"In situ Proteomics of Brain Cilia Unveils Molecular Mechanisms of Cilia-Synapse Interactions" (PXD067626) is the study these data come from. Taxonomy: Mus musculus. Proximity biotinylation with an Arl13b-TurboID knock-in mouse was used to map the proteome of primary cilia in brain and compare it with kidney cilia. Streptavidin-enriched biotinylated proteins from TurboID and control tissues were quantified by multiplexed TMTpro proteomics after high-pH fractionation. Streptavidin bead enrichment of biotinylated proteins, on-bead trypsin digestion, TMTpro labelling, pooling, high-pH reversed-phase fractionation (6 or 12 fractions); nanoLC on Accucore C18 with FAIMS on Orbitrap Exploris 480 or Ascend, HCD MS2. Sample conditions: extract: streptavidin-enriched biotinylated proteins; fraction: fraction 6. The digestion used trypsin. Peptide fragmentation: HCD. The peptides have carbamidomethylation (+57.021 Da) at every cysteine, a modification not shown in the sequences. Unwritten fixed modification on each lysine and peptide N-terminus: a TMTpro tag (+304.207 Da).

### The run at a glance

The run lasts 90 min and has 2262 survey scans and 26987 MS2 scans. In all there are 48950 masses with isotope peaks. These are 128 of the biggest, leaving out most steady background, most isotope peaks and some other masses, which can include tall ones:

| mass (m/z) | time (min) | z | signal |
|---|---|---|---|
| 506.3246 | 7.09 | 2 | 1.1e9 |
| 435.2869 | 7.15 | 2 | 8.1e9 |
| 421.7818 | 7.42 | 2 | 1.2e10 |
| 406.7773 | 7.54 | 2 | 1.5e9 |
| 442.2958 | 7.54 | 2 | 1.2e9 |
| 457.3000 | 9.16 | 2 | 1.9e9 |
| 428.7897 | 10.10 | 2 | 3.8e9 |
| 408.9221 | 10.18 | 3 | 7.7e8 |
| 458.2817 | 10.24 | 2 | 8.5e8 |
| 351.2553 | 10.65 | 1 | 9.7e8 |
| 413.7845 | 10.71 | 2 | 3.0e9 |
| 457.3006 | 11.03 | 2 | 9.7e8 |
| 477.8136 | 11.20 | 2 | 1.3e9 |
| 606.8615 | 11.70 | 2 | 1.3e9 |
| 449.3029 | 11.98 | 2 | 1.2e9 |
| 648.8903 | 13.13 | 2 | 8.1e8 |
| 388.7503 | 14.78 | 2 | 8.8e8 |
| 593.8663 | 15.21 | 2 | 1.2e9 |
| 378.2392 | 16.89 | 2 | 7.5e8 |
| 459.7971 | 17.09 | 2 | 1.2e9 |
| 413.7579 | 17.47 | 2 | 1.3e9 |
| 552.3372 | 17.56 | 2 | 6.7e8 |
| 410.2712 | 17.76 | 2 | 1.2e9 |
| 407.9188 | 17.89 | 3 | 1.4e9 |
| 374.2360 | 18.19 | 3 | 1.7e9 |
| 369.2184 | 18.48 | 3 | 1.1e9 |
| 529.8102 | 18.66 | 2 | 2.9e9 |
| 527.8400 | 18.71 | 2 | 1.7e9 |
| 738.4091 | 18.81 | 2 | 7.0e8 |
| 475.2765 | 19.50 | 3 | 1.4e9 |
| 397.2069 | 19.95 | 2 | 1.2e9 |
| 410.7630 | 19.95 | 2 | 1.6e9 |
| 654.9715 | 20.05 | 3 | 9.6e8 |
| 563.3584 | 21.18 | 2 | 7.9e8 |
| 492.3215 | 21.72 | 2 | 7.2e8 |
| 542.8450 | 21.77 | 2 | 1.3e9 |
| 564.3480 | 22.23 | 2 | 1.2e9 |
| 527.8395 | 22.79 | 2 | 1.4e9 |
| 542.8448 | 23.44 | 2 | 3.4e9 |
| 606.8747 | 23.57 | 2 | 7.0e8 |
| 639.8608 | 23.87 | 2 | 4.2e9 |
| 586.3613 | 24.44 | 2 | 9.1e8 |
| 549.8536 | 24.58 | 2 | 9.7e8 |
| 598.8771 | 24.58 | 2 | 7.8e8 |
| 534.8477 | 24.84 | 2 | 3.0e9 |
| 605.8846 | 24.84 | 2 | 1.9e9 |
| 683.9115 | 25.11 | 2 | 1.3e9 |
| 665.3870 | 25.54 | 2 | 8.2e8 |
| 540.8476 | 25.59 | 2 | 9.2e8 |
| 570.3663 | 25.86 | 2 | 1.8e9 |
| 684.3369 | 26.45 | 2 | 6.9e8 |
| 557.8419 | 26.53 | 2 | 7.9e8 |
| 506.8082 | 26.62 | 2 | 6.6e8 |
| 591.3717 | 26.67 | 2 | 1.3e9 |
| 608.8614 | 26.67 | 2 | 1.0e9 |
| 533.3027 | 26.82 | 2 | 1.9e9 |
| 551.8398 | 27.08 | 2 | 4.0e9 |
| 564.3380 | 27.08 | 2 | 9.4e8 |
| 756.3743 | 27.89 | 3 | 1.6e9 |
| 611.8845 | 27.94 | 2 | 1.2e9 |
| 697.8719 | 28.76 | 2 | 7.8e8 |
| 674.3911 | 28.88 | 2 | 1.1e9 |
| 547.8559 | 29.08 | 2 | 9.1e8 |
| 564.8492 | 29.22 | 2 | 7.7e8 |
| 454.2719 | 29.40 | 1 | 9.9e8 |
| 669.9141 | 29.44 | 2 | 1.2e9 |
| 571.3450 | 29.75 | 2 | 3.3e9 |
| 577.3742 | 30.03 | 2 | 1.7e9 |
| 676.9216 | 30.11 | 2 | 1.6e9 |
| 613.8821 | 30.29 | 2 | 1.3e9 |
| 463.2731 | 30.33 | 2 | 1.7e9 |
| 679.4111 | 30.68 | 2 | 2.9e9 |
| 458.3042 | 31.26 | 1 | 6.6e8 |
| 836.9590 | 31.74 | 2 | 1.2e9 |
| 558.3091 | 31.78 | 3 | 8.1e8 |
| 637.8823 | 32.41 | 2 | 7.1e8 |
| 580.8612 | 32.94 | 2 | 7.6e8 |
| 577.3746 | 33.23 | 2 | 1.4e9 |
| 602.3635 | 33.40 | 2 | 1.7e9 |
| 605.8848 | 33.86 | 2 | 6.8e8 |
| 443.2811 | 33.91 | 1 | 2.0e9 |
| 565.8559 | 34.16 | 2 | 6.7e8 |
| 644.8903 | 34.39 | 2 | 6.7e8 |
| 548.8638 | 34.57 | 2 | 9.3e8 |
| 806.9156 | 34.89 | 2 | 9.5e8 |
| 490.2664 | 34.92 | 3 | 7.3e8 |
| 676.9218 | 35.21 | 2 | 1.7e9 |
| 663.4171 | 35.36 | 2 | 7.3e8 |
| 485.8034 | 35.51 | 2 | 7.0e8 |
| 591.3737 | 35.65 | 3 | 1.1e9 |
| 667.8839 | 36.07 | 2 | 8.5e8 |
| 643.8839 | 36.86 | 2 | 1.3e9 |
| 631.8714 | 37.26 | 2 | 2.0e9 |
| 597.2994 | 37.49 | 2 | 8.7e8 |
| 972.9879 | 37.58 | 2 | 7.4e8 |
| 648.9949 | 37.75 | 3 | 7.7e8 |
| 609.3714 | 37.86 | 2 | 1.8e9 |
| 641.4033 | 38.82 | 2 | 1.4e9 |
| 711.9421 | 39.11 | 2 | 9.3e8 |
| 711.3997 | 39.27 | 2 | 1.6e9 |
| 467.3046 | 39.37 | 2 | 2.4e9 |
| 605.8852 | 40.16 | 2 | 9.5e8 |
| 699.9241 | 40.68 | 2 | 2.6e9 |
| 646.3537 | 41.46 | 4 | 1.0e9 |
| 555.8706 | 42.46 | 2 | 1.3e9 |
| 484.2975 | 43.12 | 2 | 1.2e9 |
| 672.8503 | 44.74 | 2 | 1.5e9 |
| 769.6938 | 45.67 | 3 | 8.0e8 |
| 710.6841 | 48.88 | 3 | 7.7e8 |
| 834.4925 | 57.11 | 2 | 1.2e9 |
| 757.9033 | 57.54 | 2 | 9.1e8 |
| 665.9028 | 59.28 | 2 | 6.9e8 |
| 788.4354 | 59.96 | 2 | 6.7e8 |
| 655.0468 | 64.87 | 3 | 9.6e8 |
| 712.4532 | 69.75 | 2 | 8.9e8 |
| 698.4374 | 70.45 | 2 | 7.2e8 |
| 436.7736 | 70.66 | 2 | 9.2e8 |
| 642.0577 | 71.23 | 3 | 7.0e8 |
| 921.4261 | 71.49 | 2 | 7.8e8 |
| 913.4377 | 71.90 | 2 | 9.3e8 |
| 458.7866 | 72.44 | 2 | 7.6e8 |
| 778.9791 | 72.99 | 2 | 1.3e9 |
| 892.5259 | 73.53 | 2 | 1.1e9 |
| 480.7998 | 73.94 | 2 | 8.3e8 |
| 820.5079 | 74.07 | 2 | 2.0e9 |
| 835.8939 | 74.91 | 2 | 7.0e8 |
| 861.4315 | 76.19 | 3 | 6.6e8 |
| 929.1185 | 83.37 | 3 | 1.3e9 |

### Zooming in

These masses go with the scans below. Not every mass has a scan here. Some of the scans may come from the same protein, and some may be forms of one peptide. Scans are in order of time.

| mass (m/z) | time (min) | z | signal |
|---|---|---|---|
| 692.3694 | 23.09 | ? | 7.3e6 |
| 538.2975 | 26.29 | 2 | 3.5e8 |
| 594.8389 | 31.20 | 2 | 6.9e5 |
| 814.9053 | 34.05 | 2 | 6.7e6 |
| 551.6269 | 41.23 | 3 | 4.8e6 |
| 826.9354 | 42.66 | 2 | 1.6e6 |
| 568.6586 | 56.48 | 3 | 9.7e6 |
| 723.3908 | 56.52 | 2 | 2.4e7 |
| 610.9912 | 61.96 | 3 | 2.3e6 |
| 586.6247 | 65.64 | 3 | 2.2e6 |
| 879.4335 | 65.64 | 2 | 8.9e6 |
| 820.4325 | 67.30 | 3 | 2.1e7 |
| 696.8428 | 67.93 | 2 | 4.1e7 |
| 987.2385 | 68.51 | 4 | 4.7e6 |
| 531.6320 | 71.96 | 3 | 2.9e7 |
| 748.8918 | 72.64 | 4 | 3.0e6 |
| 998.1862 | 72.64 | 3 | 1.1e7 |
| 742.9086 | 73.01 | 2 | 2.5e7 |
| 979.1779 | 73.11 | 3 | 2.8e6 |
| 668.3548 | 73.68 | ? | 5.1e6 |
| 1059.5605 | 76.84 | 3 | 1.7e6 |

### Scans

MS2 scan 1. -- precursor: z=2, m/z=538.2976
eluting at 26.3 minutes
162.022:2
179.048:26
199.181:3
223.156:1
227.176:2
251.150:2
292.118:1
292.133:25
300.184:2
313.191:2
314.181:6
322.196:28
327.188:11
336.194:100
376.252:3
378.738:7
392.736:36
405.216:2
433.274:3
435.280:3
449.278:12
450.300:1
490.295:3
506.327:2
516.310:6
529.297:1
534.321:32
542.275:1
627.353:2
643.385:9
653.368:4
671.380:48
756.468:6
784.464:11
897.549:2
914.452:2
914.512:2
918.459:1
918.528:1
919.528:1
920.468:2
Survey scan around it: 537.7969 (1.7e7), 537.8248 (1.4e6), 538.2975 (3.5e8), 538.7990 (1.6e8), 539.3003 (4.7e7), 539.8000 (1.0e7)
Peak labels: 336.194 b4(2+) | 671.380 b4 | 392.736 b5(2+) | 534.321 b3 | 179.048 y1 | 292.133 y2 | 449.278 b6(2+) | 784.464 b5 | 327.188 b4-H2O(2+) | 643.385 a4 | 516.310 b3-H2O | 756.468 a5 | 653.368 b4-H2O | 199.181 int. IL-CO | 376.252 b1 | 433.274 b2 | 506.327 a3 | 251.150 int. HI | 405.216 y3 | 227.176 int. IL | 897.549 b6 | 542.275 y4 | 223.156 int. HI-CO | 529.297 precursor-H2O(2+)
Shortlist:
- AGTHILC (99%)

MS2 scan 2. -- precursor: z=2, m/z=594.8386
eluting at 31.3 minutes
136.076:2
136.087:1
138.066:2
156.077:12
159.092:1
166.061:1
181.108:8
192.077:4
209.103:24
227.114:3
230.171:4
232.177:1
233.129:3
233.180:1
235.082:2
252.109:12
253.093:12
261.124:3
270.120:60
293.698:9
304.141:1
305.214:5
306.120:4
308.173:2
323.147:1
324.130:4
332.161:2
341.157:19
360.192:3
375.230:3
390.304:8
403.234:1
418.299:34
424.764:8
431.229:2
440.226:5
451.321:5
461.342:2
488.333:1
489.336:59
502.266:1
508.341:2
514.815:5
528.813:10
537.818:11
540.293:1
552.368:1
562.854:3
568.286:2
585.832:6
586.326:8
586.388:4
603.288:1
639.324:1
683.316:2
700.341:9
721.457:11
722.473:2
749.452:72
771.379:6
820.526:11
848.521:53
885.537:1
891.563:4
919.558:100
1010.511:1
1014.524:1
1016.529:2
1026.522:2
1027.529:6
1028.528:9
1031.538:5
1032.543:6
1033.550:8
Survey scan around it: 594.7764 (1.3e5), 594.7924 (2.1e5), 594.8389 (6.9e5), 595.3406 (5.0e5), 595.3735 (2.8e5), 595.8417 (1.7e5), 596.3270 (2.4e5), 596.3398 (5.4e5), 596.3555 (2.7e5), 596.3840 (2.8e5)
Peak labels: 919.558 b6 | 749.452 b4 | 270.120 y2 | 489.336 b2 | 848.521 b5 | 418.299 b1 | 209.103 int. AH | 341.157 y3 | 252.109 y2-H2O | 253.093 y2-NH3 | 820.526 a5 | 721.457 a4 | 528.813 b7(2+) | 700.341 y6 | 181.108 int. AH-CO | 586.326 precursor-NH3(2+) | 390.304 a1 | 771.379 y7 | 585.832 precursor-H2O(2+) | 305.214 whole tag | 440.226 y4 | 891.563 a6 | 324.130 y3-NH3 | 586.388 b3 | 261.124 int. PY | 233.129 int. PY-CO | 360.192 int. PYV | 136.076 imm. Y | 308.173 int. VAH | 431.229 int. APYV | 461.342 a2 | 332.161 int. APY | 568.286 int. PYVAH | 683.316 y6-NH3 | 323.147 y3-H2O | 603.288 y5
Shortlist:
- IAPYVAHN (99%)

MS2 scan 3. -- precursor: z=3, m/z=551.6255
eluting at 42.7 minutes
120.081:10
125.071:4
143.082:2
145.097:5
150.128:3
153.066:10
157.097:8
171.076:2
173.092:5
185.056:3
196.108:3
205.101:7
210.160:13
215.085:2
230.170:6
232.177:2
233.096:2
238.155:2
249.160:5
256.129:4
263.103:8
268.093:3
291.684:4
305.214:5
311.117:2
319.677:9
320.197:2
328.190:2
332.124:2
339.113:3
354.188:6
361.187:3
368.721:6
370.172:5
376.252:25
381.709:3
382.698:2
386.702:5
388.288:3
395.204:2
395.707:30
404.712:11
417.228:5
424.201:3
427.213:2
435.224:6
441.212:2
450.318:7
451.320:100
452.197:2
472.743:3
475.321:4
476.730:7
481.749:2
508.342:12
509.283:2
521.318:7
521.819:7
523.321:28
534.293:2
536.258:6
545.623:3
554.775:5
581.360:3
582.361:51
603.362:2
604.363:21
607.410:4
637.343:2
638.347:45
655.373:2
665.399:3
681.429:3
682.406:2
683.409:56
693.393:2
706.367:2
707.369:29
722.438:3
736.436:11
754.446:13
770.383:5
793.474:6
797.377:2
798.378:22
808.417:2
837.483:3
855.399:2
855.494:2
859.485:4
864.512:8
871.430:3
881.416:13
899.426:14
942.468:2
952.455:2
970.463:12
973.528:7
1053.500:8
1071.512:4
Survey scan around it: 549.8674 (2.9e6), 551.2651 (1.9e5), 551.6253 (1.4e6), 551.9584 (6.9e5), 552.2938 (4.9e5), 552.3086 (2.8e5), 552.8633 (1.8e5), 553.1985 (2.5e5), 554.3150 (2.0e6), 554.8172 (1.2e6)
Peak labels: 451.320 y1 | 683.409 y3 | 582.361 y2 | 638.347 b3 | 523.321 b2 | 376.252 b1 | 798.378 b4 | 899.426 b5 | 881.416 b5-H2O | 754.446 y4 | 970.463 b6 | 736.436 y4-H2O | 120.081 imm. F | 263.103 int. FD | 1053.500 b7-H2O | 205.101 int. TM-CO | 368.721 y4-H2O(2+) | 145.097 int. TA-CO | 173.092 int. TA | 305.214 whole tag | 770.383 a4 | 291.684 y2(2+) | 1071.512 b7 | 665.399 y3-H2O | 545.623 precursor-H2O(3+) | 837.483 y5-H2O | 871.430 a5 | 952.455 b6-H2O | 942.468 a6 | 855.494 y5 | 233.096 int. TM | 215.085 int. TM-H2O
Shortlist:
- AFDCTATMK (99%)

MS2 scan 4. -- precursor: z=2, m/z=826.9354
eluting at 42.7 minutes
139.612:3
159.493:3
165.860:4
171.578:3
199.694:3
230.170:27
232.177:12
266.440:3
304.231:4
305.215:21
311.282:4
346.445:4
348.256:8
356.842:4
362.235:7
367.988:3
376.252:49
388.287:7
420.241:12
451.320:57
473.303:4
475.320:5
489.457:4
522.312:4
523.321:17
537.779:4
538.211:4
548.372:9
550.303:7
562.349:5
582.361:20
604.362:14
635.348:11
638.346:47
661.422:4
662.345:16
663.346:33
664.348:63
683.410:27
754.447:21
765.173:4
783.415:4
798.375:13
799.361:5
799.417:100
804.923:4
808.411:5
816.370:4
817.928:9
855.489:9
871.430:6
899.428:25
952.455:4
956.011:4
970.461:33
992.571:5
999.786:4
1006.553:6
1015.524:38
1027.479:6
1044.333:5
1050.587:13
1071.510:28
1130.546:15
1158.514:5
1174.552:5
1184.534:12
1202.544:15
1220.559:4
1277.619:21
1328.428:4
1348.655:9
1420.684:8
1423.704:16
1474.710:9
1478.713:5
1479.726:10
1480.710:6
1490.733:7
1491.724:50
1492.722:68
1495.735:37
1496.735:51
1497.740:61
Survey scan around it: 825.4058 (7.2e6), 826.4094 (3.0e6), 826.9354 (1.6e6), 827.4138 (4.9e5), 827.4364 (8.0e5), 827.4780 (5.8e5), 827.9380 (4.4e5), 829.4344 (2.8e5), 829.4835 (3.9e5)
The same neutral mass as scan 3, at another charge and at about the same time. Shared peaks include scan 3's b5, b6, b7, y1, y2, y3, y4 and y5.
Peak labels: 451.320 y1 | 376.252 b1 | 638.346 b3 | 1015.524 y6 | 970.461 b6 | 1071.510 b7 | 683.410 y3 | 899.428 b5 | 754.447 y4 | 1277.619 y8 | 305.215 whole tag | 582.361 y2 | 523.321 b2 | 1130.546 y7 | 1202.544 b8 | 798.375 b4 | 1184.534 b8-H2O | 817.928 precursor-H2O(2+) | 855.489 y5 | 348.256 a1 | 871.430 a5 | 1174.552 a8 | 952.455 b6-H2O
Shortlist:
- AFDCTATMK (99%)

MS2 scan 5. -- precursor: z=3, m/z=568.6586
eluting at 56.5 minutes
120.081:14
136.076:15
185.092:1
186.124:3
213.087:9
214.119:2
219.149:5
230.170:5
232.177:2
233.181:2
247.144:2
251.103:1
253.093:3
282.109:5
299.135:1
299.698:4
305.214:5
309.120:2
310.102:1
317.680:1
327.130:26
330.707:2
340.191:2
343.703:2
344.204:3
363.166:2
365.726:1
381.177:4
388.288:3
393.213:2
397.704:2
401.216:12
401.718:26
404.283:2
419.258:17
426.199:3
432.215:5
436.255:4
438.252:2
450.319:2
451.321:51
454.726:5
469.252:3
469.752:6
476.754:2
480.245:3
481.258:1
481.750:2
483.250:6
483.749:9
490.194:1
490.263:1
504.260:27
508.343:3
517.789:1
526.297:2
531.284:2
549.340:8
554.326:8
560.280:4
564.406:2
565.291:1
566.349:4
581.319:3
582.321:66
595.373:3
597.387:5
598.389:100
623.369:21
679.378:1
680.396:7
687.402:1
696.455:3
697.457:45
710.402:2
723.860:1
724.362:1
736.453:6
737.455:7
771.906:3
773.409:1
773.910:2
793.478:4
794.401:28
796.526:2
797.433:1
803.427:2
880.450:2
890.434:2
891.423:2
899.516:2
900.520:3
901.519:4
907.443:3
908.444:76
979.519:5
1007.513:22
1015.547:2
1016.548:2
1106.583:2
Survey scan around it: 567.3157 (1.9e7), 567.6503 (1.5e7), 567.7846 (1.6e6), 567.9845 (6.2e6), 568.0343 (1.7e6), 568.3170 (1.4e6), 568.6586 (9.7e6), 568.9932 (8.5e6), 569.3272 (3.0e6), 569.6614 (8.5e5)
Peak labels: 598.389 y2 | 908.444 b5 | 582.321 b2 | 451.321 y1 | 697.457 y3 | 794.401 b4 | 327.130 int. PDN | 1007.513 b6 | 419.258 b1 | 136.076 imm. Y | 120.081 imm. F | 213.087 int. PD | 554.326 a2 | 219.149 int. VF-CO | 305.214 whole tag | 979.519 a6 | 299.698 y2(2+) | 186.124 int. NV-CO | 426.199 int. PDNV | 796.526 y4 | 880.450 a5 | 1106.583 b7 | 891.423 b5-NH3 | 890.434 b5-H2O | 214.119 int. NV | 247.144 int. VF | 490.194 int. YPDN | 565.291 b2-NH3 | 185.092 int. PD-CO | 679.378 b3
Shortlist:
- NYPDNVVFK (99%)

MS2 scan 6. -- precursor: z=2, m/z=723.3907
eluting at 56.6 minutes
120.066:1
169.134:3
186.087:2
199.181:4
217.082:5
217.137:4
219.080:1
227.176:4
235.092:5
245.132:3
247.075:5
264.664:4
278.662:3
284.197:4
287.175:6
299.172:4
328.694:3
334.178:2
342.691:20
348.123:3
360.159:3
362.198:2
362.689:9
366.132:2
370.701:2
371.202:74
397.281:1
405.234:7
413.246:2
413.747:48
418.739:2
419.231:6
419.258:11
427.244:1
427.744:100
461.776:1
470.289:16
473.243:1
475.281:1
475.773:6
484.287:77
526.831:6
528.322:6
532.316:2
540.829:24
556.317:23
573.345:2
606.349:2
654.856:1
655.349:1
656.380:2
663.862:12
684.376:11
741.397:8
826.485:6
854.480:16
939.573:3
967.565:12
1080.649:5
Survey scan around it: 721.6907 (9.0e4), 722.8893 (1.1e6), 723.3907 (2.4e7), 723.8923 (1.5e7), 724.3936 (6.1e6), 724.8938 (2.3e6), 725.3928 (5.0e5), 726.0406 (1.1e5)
Peak labels: 427.744 b5(2+) | 484.287 b6(2+) | 540.829 b7(2+) | 556.317 b2 | 854.480 b5 | 967.565 b6 | 663.862 b9(2+) | 419.258 b1 | 684.376 b3 | 741.397 b4 | 528.322 a2 | 826.485 a5 | 475.773 b6-NH3(2+) | 419.231 b5-NH3(2+) | 1080.649 b7 | 217.082 y2-H2O | 247.075 int. MD | 235.092 y2 | 284.197 int. GLL | 199.181 int. LL-CO | 227.176 int. LL | 299.172 int. QGL | 217.137 int. LM-CO | 245.132 int. LM | 348.123 y3-H2O | 360.159 int. LMD | 939.573 a6 | 366.132 y3 | 186.087 int. QG | 656.380 a3 | 606.349 b8(2+) | 418.739 b5-H2O(2+) | 532.316 b7-NH3(2+) | 655.349 b9-NH3(2+) | 475.281 b6-H2O(2+) | 219.080 int. MD-CO | 397.281 int. GLLL | 120.066 y1 | 654.856 b9-H2O(2+) | 473.243 int. LLMD
Shortlist:
- NHQGLLLMDT (99%)

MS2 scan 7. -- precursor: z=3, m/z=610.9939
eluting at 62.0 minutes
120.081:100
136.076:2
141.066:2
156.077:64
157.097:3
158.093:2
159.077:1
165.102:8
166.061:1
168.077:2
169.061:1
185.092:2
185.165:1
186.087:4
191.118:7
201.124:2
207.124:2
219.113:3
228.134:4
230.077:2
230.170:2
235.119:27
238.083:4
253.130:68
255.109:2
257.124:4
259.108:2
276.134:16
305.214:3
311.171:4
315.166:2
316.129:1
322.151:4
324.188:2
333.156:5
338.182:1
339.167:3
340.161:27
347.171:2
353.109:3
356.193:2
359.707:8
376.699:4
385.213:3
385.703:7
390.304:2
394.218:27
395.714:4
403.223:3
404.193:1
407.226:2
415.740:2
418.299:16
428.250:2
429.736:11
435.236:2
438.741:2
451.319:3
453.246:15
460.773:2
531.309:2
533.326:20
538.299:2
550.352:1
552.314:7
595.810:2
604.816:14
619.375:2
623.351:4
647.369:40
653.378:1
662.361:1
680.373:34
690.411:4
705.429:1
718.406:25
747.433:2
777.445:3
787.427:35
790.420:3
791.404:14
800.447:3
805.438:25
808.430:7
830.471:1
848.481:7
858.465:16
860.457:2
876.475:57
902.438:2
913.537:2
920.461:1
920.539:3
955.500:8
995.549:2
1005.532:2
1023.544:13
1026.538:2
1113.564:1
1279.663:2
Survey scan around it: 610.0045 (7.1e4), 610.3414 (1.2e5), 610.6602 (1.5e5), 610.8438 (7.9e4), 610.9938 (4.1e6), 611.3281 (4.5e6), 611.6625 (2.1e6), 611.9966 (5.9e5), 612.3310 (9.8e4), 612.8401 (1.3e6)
Peak labels: 120.081 imm. F | 253.130 y2 | 156.077 y1 | 876.475 b6 | 647.369 b3 | 787.427 b5-H2O | 680.373 y7 | 340.161 y3 | 235.119 y2-H2O | 805.438 b5 | 718.406 b4 | 533.326 b2 | 276.134 int. FQ | 858.465 b6-H2O | 418.299 b1 | 453.246 y4 | 791.404 y8-NH3 | 1023.544 b7 | 955.500 y9 | 191.118 int. AF-CO | 552.314 y5 | 848.481 a6 | 808.430 y8 | 333.156 int. FQG | 690.411 a4 | 322.151 y3-H2O | 395.714 y8-H2O(2+) | 623.351 y6 | 186.087 int. NA | 228.134 int. GAV | 257.124 int. QGA | 790.420 y8-H2O | 777.445 a5 | 305.214 whole tag | 157.097 int. SP-CO | 219.113 int. AF | 995.549 a7 | 230.077 int. DN | 1026.538 y10 | 141.066 int. AS-H2O | 356.193 int. QGAV | 390.304 a1 | 185.092 int. SP | 619.375 a3 | 435.236 y4-H2O | 201.124 int. IS | 1279.663 b10 | 158.093 int. NA-CO | 347.171 int. AFQ | 1005.532 b7-H2O | 662.361 y7-H2O | 1113.564 y11 | 404.193 int. AFQG | 159.077 int. AS
Shortlist:
- LDNASAFQGAVISPH (99%)

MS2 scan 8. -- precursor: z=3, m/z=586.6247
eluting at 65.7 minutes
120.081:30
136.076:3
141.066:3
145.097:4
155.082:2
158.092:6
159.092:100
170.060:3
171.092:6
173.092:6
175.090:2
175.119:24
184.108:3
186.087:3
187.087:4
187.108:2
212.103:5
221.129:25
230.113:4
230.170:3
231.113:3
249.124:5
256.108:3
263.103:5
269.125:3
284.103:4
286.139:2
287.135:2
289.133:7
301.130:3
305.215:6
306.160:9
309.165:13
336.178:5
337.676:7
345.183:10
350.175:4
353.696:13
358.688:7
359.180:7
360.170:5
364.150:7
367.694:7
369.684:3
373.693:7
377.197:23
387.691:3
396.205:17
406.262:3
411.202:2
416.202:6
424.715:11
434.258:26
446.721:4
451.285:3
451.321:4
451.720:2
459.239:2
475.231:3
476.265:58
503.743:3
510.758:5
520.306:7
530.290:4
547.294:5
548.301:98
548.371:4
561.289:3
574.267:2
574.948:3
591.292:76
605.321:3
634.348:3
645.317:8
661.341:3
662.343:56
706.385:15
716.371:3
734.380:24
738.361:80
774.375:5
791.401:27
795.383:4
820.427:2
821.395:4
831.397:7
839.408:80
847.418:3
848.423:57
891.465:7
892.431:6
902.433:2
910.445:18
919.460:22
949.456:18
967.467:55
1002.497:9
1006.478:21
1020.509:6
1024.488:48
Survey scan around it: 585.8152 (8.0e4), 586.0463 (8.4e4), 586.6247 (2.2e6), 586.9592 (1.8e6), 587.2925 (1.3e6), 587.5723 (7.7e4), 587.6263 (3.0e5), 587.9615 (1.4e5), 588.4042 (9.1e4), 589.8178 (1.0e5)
Peak labels: 159.092 imm. W | 548.301 b2 | 839.408 y7 | 738.361 y6 | 591.292 y5 | 476.265 y4 | 848.423 b5 | 967.467 y9 | 1024.488 y10 | 120.081 imm. F | 791.401 b4 | 434.258 b1 | 221.129 int. TF-CO | 734.380 b3 | 175.119 y1 | 377.197 y3 | 919.460 b6 | 1006.478 y10-H2O | 910.445 y8 | 949.456 y9-H2O | 706.385 a3 | 1002.497 b7-H2O | 306.160 y2 | 289.133 y2-NH3 | 891.465 a6 | 831.397 b5-NH3 | 364.150 int. TFD | 520.306 a2 | 173.092 int. AT | 1020.509 b7 | 158.092 y1-NH3 | 305.215 whole tag | 892.431 y8-H2O | 212.103 int. GAT-H2O | 360.170 y3-NH3 | 263.103 int. FD | 249.124 int. TF | 774.375 b4-NH3 | 230.113 int. GAT | 446.721 y8-H2O(2+) | 145.097 int. AT-CO | 821.395 y7-H2O | 530.290 b2-H2O | 369.684 y6(2+) | 301.130 int. NW | 475.231 y9-H2O(2+) | 503.743 y10-H2O(2+) | 406.262 a1 | 716.371 b3-H2O | 186.087 int. GGA | 231.113 int. TF-H2O | 155.082 int. AT-H2O | 286.139 int. DVA | 287.135 int. GGAT | 820.427 a5 | 902.433 b6-NH3 | 459.239 y4-NH3 | 574.267 y5-NH3 | 411.202 y7-H2O(2+)
Shortlist:
- ENWGGATFDVAMR (99%)

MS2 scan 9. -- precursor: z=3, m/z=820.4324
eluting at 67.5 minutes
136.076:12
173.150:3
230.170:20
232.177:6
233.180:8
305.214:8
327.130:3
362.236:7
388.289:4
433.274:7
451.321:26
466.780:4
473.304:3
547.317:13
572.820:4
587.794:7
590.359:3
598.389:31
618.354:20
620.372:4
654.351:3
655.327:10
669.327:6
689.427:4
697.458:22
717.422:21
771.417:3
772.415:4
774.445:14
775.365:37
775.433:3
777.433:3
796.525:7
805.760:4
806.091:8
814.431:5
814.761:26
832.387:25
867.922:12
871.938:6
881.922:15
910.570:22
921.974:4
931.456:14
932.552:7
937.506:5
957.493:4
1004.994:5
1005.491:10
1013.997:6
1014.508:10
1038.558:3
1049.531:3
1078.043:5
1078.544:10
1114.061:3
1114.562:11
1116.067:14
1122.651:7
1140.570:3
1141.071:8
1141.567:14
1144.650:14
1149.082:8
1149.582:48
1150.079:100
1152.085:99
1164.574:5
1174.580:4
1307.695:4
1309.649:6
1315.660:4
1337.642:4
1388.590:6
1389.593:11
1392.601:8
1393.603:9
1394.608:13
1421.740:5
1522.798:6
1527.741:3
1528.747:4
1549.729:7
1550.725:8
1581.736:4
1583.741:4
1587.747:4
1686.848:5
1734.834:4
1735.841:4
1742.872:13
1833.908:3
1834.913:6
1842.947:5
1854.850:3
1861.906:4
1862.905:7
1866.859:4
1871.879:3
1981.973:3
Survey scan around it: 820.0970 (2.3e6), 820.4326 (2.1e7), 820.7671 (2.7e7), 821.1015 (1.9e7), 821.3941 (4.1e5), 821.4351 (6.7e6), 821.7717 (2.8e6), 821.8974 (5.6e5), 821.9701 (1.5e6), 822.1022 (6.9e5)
Compared with scan 5, the neutral mass is about 755.32 Da heavier. Shared peaks include scan 5's y1, y2, y3 and y4. Shifted by that mass: scan 5's b4 to 1549.729 (b12 here), b7 to 1861.906 (b15 here).
Peak labels: 598.389 y2 | 451.321 y1 | 814.761 precursor-NH3(3+) | 697.458 y3 | 910.570 y5 | 717.422 b5 | 618.354 b4 | 774.445 b6 | 547.317 b3 | 1742.872 y12 | 136.076 imm. Y | 305.214 whole tag | 1550.725 b12 13C | 362.236 b1 | 433.274 b2 | 796.525 y4 | 1549.729 b12 | 1862.905 b15 13C | 1834.913 a15 13C | 871.938 y12(2+) | 1522.798 y10 | 814.431 precursor-H2O(3+) | 937.506 b7 | 1421.740 y9 | 1307.695 y8 | 1861.906 b15 | 572.820 y7(2+) | 689.427 a5 | 1315.660 b10 | 1038.558 b8 | 1049.531 y16(2+) | 590.359 a4 | 1833.908 a15 | 654.351 y8(2+)
Shortlist:
- GANAVGYTNYPDNVVFK, carrying a sodium ion in place of a proton (+21.982 Da) at an undetermined site (90%)

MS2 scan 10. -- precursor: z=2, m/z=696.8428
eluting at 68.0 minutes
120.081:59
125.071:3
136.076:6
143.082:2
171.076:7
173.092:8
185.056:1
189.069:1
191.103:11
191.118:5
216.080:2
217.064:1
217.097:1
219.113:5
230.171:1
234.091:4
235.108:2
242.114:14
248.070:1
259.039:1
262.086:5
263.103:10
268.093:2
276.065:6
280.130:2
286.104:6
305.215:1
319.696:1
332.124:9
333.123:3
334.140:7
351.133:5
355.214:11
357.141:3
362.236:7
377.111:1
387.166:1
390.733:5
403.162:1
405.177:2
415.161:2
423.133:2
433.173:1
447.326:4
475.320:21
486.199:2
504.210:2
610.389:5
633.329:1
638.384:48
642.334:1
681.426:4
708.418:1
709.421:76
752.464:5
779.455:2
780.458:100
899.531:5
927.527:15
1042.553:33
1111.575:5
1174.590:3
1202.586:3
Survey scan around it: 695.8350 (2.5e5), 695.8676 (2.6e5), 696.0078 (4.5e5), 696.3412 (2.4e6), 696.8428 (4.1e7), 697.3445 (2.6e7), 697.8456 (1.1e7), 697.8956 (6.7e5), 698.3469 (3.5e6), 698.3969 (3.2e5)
Peak labels: 780.458 b5 | 709.421 b4 | 120.081 imm. F | 638.384 b3 | 1042.553 b7 | 475.320 b2 | 927.527 b6 | 191.103 y2 | 263.103 int. FD | 173.092 y2-H2O | 334.140 int. AFD | 362.236 b1 | 276.065 int. DC | 136.076 imm. Y | 899.531 a6 | 351.133 y3 | 191.118 int. AF-CO | 610.389 a3 | 219.113 int. AF | 262.086 int. CT | 752.464 a5 | 447.326 a2 | 681.426 a4 | 234.091 int. CT-CO | 1174.590 a8 | 333.123 y3-H2O | 1202.586 b8 | 143.082 int. AA | 423.133 int. FDC | 235.108 int. YA | 405.177 int. AAFD | 248.070 int. DC-CO | 305.215 whole tag | 377.111 int. DCT
Shortlist:
- GLYAAFDCTA (99%)

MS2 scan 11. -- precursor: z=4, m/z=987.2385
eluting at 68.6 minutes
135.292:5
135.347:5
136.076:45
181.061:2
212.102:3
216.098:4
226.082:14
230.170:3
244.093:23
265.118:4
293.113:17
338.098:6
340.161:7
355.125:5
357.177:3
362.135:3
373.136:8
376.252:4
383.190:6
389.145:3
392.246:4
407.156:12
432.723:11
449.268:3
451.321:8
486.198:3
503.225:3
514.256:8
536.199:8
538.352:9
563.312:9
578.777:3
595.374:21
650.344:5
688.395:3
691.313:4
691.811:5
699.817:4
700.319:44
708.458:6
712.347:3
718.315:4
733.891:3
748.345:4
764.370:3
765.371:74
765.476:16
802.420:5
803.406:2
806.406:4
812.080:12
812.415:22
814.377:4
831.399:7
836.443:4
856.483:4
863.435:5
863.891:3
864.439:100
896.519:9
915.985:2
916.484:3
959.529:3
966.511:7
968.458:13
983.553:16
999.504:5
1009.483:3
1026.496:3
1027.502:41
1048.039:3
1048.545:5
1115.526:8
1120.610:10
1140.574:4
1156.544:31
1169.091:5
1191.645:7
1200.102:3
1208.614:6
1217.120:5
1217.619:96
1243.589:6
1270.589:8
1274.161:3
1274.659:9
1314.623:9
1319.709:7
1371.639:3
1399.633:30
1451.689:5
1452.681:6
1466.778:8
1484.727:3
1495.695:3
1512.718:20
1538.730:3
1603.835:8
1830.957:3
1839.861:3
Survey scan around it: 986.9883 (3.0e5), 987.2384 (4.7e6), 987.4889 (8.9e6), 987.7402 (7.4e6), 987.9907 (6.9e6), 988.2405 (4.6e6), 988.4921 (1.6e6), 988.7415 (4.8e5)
Peak labels: 864.439 b6 | 1217.619 y20(2+) | 765.371 b5 | 136.076 imm. Y | 1027.502 b7 | 1156.544 b8 | 1399.633 b10 | 244.093 int. EN | 812.415 y20(3+) 13C | 595.374 y3 | 1512.718 b11 | 293.113 int. YE | 765.476 y5 | 983.553 y7 | 226.082 int. EN-H2O | 407.156 int. YEN | 812.080 y20(3+) | 1120.610 y8 | 896.519 y6 | 563.312 b3 | 538.352 y2 | 1274.659 y21(2+) 13C | 1466.778 y11 | 451.321 y1 | 1603.835 y12 | 536.199 int. YENE | 373.136 int. ENE | 1270.589 b9 | 340.161 int. PGGQ | 1191.645 y9 | 966.511 y15(2+) | 1319.709 y10 | 708.458 y4 | 1208.614 y20-H2O(2+) | 1169.091 y19(2+) | 1048.545 y16(2+) 13C | 802.420 y12(2+) | 650.344 b4 | 999.504 a7 | 355.125 int. ENE-H2O | 1140.574 y18(2+) | 265.118 int. YT | 392.246 b1 | 216.098 int. TN | 748.345 b5-NH3 | 836.443 a6 | 1048.039 y16(2+) | 1274.161 y21(2+) | 449.268 b2 | 357.177 int. NEI | 916.484 y14(2+) 13C | 212.102 int. PGG | 1371.639 a10 | 733.891 y11(2+) | 1009.483 b7-H2O | 503.225 int. PGGQY | 1495.695 b11-NH3 | 1830.957 y14 | 389.145 int. YEN-H2O | 1484.727 a11 | 915.985 y14(2+)
Shortlist:
- SGNSDVYENEIPGGQYTNLHFQAHSMGLGSK (99%)

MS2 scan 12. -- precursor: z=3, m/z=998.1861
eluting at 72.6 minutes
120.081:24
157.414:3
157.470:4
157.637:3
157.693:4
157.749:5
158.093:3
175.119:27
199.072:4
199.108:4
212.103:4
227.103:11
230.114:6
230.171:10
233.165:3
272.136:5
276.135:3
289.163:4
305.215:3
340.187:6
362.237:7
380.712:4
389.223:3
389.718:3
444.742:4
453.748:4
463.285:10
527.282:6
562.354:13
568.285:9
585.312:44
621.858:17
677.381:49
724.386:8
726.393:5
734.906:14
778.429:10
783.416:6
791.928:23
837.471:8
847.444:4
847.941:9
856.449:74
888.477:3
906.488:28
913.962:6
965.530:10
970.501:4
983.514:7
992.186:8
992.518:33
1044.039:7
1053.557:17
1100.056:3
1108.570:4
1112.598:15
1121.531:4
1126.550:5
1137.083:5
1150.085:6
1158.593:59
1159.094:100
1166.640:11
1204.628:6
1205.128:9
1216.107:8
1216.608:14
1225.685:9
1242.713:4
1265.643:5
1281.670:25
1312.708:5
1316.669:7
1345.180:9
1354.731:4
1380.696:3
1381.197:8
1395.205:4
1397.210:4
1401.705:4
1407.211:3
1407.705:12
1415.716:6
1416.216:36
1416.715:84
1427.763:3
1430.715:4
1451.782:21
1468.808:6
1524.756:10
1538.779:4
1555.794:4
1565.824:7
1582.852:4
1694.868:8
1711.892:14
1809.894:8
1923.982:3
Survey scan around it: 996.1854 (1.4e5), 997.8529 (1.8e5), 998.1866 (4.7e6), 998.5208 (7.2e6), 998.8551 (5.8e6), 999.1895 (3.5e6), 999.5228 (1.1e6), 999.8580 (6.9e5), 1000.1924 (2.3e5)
Peak labels: 1159.094 y19(2+) 13C | 856.449 y14(2+) | 1158.593 y19(2+) | 677.381 b4 | 585.312 y5 | 992.518 precursor-NH3(3+) | 906.488 b6 | 175.119 y1 | 1281.670 b9 | 120.081 imm. F | 791.928 y13(2+) | 1451.782 y12-NH3 | 1053.557 b7 | 621.858 y10(2+) | 1112.598 y9-NH3 | 1216.608 y20(2+) 13C | 1711.892 y14 | 734.906 y12(2+) | 562.354 b3 | 1166.640 b8 | 227.103 int. PE | 1524.756 b11 | 965.530 y8-NH3 | 463.285 b2 | 778.429 b5 | 1225.685 y10-NH3 | 1205.128 b18(2+) 13C | 568.285 y5-NH3 | 847.941 y14-NH3(2+) | 724.386 y6-NH3 | 837.471 y7-NH3 | 992.186 precursor-H2O(3+) | 1216.107 y20(2+) | 1809.894 y15-NH3 | 1694.868 y14-NH3 | 1565.824 y13-NH3 | 362.237 b1 | 1044.039 y17(2+) | 783.416 y13-NH3(2+) | 913.962 y15(2+) | 340.187 int. PEL | 1468.808 y12 | 1150.085 y19-NH3(2+) | 230.114 int. TQ | 1204.628 b18(2+) | 1265.643 y21(2+) | 726.393 y12-NH3(2+) | 272.136 y2-NH3 | 212.103 int. NP | 1582.852 y13 | 199.108 int. PE-CO | 1242.713 y10 | 847.444 y14-H2O(2+) | 970.501 y16(2+) | 1354.731 y11-NH3 | 289.163 y2 | 276.135 int. QF | 888.477 b6-H2O | 305.215 whole tag | 389.223 int. QFI | 158.093 y1-NH3
Shortlist:
- GTVDTQFIDENPELFQLRPAQNR (99%)

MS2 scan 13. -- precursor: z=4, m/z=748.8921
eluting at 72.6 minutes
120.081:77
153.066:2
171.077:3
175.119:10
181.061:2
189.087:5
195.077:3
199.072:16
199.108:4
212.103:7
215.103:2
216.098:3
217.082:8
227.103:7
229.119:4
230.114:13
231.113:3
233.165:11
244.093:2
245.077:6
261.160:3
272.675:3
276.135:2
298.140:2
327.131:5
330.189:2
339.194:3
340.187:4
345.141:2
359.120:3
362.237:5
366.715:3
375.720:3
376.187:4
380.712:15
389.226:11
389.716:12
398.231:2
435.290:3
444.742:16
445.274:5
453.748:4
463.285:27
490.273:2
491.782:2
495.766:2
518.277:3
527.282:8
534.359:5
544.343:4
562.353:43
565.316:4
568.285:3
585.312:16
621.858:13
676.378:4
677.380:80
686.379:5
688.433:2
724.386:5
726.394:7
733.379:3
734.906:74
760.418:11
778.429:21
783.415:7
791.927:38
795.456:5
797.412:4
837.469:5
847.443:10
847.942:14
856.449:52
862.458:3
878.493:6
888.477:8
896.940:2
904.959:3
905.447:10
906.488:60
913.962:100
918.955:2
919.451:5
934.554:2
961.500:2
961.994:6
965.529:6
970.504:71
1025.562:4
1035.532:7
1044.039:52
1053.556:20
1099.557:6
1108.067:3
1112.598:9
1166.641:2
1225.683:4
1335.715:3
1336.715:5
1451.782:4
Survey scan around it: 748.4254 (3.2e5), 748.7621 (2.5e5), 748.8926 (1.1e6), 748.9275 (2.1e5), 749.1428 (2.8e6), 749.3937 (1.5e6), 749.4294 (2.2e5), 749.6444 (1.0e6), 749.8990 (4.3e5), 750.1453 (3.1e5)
Same neutral mass as scan 12, in a different charge state and at about the same time. Shared peaks include that scan's y5, y10(2+), y12(2+), y13(2+), y14(2+), y15(2+), y16(2+) and y17(2+).
Peak labels: 913.962 y15(2+) | 677.380 b4 | 120.081 imm. F | 734.906 y12(2+) | 970.504 y16(2+) | 906.488 b6 | 856.449 y14(2+) | 1044.039 y17(2+) | 562.353 b3 | 791.927 y13(2+) | 463.285 b2 | 778.429 b5 | 1053.556 b7 | 199.072 int. DT-H2O | 585.312 y5 | 847.942 y14-NH3(2+) | 230.114 int. TQ | 621.858 y10(2+) | 233.165 int. FI-CO | 760.418 b5-H2O | 175.119 y1 | 847.443 y14-H2O(2+) | 905.447 y15-NH3(2+) | 1112.598 y9-NH3 | 888.477 b6-H2O | 217.082 int. DT | 212.103 int. NP | 227.103 int. PE | 726.394 y12-NH3(2+) | 783.415 y13-NH3(2+) | 965.529 y8-NH3 | 961.994 y16-NH3(2+) | 878.493 a6 | 1099.557 y18-NH3(2+) | 245.077 int. DE | 327.131 int. DTQ-H2O | 445.274 b2-H2O | 837.469 y7-NH3 | 189.087 int. DT-CO | 724.386 y6-NH3 | 534.359 a3 | 362.237 b1 | 686.379 y11(2+) | 229.119 int. ID | 1225.683 y10-NH3 | 376.187 int. FID | 1451.782 y12-NH3 | 565.316 y9(2+) | 1025.562 a7 | 340.187 int. PEL | 199.108 int. PE-CO | 544.343 b3-H2O | 359.120 int. DEN | 568.285 y5-NH3 | 216.098 int. EN-CO | 1108.067 y18(2+) | 261.160 int. FI | 904.959 y15-H2O(2+) | 435.290 a2 | 345.141 int. DTQ | 215.103 int. VD | 961.500 y16-H2O(2+) | 490.273 y12(3+) | 1166.641 b8 | 276.135 int. QF | 244.093 int. EN | 491.782 y8(2+)
Shortlist:
- GTVDTQFIDENPELFQLRPAQNR (99%)

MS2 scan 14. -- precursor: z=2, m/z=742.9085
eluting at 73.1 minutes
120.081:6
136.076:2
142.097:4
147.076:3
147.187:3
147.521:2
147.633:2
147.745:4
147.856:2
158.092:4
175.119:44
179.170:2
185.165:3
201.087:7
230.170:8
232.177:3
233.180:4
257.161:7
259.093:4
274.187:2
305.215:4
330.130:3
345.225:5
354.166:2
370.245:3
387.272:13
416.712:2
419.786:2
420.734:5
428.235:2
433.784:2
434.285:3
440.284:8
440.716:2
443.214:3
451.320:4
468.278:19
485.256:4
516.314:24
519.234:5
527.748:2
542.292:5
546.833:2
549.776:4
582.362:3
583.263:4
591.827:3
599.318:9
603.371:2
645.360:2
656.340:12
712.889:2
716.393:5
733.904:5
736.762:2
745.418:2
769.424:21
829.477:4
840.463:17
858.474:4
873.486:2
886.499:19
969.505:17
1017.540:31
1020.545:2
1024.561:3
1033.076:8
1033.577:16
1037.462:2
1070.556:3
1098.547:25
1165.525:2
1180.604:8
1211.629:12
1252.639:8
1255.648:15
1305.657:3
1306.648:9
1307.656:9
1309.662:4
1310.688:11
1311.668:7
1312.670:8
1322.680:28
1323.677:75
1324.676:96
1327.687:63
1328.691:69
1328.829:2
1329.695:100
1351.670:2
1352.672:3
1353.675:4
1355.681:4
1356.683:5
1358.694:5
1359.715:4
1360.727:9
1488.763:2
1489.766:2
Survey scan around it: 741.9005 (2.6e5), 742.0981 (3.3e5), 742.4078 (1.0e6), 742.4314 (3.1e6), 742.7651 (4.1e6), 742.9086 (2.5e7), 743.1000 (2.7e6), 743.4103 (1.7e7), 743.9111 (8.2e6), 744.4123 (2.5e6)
Peak labels: 175.119 y1 | 1017.540 y9 | 1098.547 b7 | 516.314 y4 | 769.424 b4 | 468.278 b1 | 886.499 y8 | 840.463 b5 | 969.505 b6 | 387.272 y3 | 656.340 b3 | 1211.629 b8 | 1310.688 b9 | 599.318 b2 | 440.284 a1 | 257.161 y2-NH3 | 716.393 y6 | 733.904 precursor-H2O(2+) | 158.092 y1-NH3 | 305.215 whole tag | 829.477 y7 | 330.130 int. AEE | 1070.556 a7 | 370.245 y3-NH3 | 443.214 int. LAEE | 136.076 imm. Y | 645.360 y5 | 274.187 y2
Shortlist:
- YMGLAEELVR (99%)

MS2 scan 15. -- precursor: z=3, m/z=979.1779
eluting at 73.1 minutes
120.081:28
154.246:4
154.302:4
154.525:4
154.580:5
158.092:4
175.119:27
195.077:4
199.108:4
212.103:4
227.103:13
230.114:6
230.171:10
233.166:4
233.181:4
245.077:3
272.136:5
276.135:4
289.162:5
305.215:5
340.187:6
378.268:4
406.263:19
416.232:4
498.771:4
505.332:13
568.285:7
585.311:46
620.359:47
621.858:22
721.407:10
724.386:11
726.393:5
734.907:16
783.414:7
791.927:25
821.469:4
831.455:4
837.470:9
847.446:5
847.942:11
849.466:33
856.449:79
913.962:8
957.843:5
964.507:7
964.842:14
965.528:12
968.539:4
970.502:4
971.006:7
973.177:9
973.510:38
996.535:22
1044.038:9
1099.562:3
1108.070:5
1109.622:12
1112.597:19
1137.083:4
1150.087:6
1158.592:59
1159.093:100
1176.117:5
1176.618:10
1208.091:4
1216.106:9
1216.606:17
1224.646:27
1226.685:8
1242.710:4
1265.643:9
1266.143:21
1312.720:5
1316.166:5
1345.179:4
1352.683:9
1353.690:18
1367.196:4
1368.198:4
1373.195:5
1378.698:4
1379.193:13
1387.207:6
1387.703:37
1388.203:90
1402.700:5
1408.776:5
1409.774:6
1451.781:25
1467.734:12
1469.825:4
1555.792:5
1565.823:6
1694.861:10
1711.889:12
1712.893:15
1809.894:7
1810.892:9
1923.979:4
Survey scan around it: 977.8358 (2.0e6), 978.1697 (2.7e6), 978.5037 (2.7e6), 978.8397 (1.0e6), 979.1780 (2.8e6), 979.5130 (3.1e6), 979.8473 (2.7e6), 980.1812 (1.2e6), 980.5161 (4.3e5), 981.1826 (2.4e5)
Against scan 12, this peptide measures about 57.02 Da lighter. The peaks in common include that scan's y14, y14(2+), y15(2+), y16(2+), y17(2+), y19(2+), y20(2+) and y21(2+). Moved by the same mass: that scan's b2 to 406.263 (b1 here), b3 to 505.332 (b2 here), b4 to 620.359 (b3 here), b5 to 721.407 (b4 here), b6 to 849.466 (b5 here).
Peak labels: 1159.093 y19(2+) 13C | 856.449 y14(2+) | 1158.592 y19(2+) | 620.359 b3 | 585.311 y5 | 973.510 precursor-NH3(3+) | 849.466 b5 | 120.081 imm. F | 175.119 y1 | 1224.646 b8 | 1451.781 y12-NH3 | 791.927 y13(2+) | 996.535 b6 | 621.858 y10(2+) | 1266.143 y21(2+) 13C | 406.263 b1 | 1112.597 y9-NH3 | 1353.690 b9 | 1216.606 y20(2+) 13C | 734.907 y12(2+) | 1712.893 y14 13C | 227.103 int. PE | 505.332 b2 | 965.528 y8-NH3 | 1109.622 b7 | 1467.734 b10 | 1711.889 y14 | 847.942 y14-NH3(2+) | 724.386 y6-NH3 | 721.407 b4 | 1176.618 b17(2+) 13C | 1694.861 y14-NH3 | 1216.106 y20(2+) | 1810.892 y15-NH3 13C | 837.470 y7-NH3 | 1265.643 y21(2+) | 973.177 precursor-H2O(3+) | 1044.038 y17(2+) | 913.962 y15(2+) | 568.285 y5-NH3 | 1809.894 y15-NH3 | 971.006 y16(2+) 13C | 783.414 y13-NH3(2+) | 340.187 int. PEL | 1565.823 y13-NH3 | 230.114 int. TQ | 1150.087 y19-NH3(2+) | 305.215 whole tag | 1108.070 y18(2+) | 272.136 y2-NH3 | 1176.117 b17(2+) | 289.162 y2 | 726.393 y12-NH3(2+) | 847.446 y14-H2O(2+) | 199.108 int. PE-CO | 970.502 y16(2+) | 276.135 int. QF | 378.268 a1 | 212.103 int. NP | 968.539 a6 | 1242.710 y10 | 831.455 b5-H2O | 821.469 a5 | 158.092 y1-NH3 | 245.077 int. DE | 1099.562 y18-NH3(2+)
Shortlist:
- TVDTQFIDENPELFQLRPAQNR (99%)

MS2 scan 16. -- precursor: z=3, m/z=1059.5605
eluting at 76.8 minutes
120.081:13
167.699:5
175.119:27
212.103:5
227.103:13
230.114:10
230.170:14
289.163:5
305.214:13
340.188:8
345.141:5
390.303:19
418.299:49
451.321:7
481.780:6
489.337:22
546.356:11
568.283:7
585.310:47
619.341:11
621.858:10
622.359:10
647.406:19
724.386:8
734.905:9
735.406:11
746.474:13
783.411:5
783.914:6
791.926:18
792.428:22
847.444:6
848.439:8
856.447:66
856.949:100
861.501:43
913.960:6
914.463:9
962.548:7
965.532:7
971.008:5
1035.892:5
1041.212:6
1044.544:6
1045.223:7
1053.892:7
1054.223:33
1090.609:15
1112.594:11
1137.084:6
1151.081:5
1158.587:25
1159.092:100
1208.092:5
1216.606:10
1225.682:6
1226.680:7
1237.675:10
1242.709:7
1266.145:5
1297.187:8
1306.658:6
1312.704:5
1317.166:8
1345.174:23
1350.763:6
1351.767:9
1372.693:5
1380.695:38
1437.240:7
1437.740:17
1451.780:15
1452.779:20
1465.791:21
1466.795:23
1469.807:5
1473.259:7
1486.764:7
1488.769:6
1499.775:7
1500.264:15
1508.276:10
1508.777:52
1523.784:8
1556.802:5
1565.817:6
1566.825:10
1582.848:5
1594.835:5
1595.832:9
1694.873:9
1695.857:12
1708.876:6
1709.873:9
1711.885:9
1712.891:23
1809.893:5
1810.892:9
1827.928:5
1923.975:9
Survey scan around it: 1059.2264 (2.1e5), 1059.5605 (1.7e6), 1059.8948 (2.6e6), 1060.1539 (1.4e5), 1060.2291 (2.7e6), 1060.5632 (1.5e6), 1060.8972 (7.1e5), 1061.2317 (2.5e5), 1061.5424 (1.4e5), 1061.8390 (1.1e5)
Compared with scan 13, this peptide measures about 184.12 Da heavier. The peaks in common include that scan's y1, y5, y10(2+), y12(2+), y13(2+), y14(2+) and y15(2+). Shifted by that mass: scan 13's b1 to 546.356 (b3 here), b2 to 647.406 (b4 here), b3 to 746.474 (b5 here), b4 to 861.501 (b6 here), b5 to 962.548 (b7 here).
Peak labels: 856.949 y14(2+) 13C | 856.447 y14(2+) | 418.299 b1 | 585.310 y5 | 861.501 b6 | 175.119 y1 | 1158.587 y19(2+) | 1466.795 b11 13C | 489.337 b2 | 792.428 y13(2+) 13C | 1465.791 b11 | 1452.779 y12-NH3 13C | 647.406 b4 | 390.303 a1 | 791.926 y13(2+) | 1090.609 b8 | 1451.780 y12-NH3 | 120.081 imm. F | 746.474 b5 | 227.103 int. PE | 305.214 whole tag | 1112.594 y9-NH3 | 735.406 y12(2+) 13C | 546.356 b3 | 230.114 int. TQ | 622.359 y10(2+) 13C | 1237.675 b9 | 621.858 y10(2+) | 1566.825 a12 | 1694.873 y14-NH3 | 1595.832 b12 13C | 1709.873 b13 13C | 1810.892 y15-NH3 13C | 914.463 y15(2+) 13C | 734.905 y12(2+) | 1711.885 y14 | 1351.767 b10 13C | 340.188 int. PEL | 724.386 y6-NH3 | 1053.892 precursor-NH3(3+) | 568.283 y5-NH3 | 965.532 y8-NH3 | 1242.709 y10 | 962.548 b7 | 1226.680 y10-NH3 13C | 1565.817 y13-NH3 | 1225.682 y10-NH3 | 783.914 y13-NH3(2+) 13C | 913.960 y15(2+) | 847.444 y14-H2O(2+) | 1350.763 b10 | 1708.876 b13 | 1594.835 b12 | 1582.848 y13 | 289.163 y2 | 212.103 int. NP | 345.141 int. DTQ | 1809.893 y15-NH3 | 783.411 y13-NH3(2+)
Shortlist:
- LAGTVDTQFIDENPELFQLRPAQNR (99%)

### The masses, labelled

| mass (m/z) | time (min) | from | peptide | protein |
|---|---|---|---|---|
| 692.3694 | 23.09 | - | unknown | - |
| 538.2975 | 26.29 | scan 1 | AGTHILC | Pc |
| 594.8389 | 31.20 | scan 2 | IAPYVAHN | Pc |
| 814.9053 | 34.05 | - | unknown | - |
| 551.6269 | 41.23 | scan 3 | AFDCTATMK | Pc |
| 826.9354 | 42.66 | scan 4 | AFDCTATMK | Pc |
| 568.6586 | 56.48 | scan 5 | NYPDNVVFK | Pc |
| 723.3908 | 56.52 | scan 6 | NHQGLLLMDT | Pc |
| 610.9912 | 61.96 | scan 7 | LDNASAFQGAVISPH | Pc |
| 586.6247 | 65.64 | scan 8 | ENWGGATFDVAMR | Pc |
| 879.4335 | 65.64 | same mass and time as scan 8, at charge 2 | ENWGGATFDVAMR | Pc |
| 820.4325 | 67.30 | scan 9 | GANAVGYTNYPDNVVFK with a sodium ion in place of a proton (+21.982 Da) (unlocalised) | Pc |
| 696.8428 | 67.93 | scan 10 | GLYAAFDCTA | Pc |
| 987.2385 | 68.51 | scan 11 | SGNSDVYENEIPGGQYTNLHFQAHSMGLGSK | Pc |
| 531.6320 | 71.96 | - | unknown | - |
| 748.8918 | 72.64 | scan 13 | GTVDTQFIDENPELFQLRPAQNR | Pc |
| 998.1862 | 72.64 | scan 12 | GTVDTQFIDENPELFQLRPAQNR | Pc |
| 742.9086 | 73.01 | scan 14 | YMGLAEELVR | Pc |
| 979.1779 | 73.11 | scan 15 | TVDTQFIDENPELFQLRPAQNR | Pc |
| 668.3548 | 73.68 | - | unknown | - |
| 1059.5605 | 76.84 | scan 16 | LAGTVDTQFIDENPELFQLRPAQNR | Pc |

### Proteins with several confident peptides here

- Scans 1, 2, 3, 4, 5, 6, 7, 8, 9, 10, 11, 12, 13, 14, 15 and 16: 14 peptides of Pyruvate carboxylase, mitochondrial (Pc, Q05920). These scans cover residues 407-421, 472-496, 559-568, 590-597, 605-617, 645-661, 723-739 and 843-886 of its 1178 residues.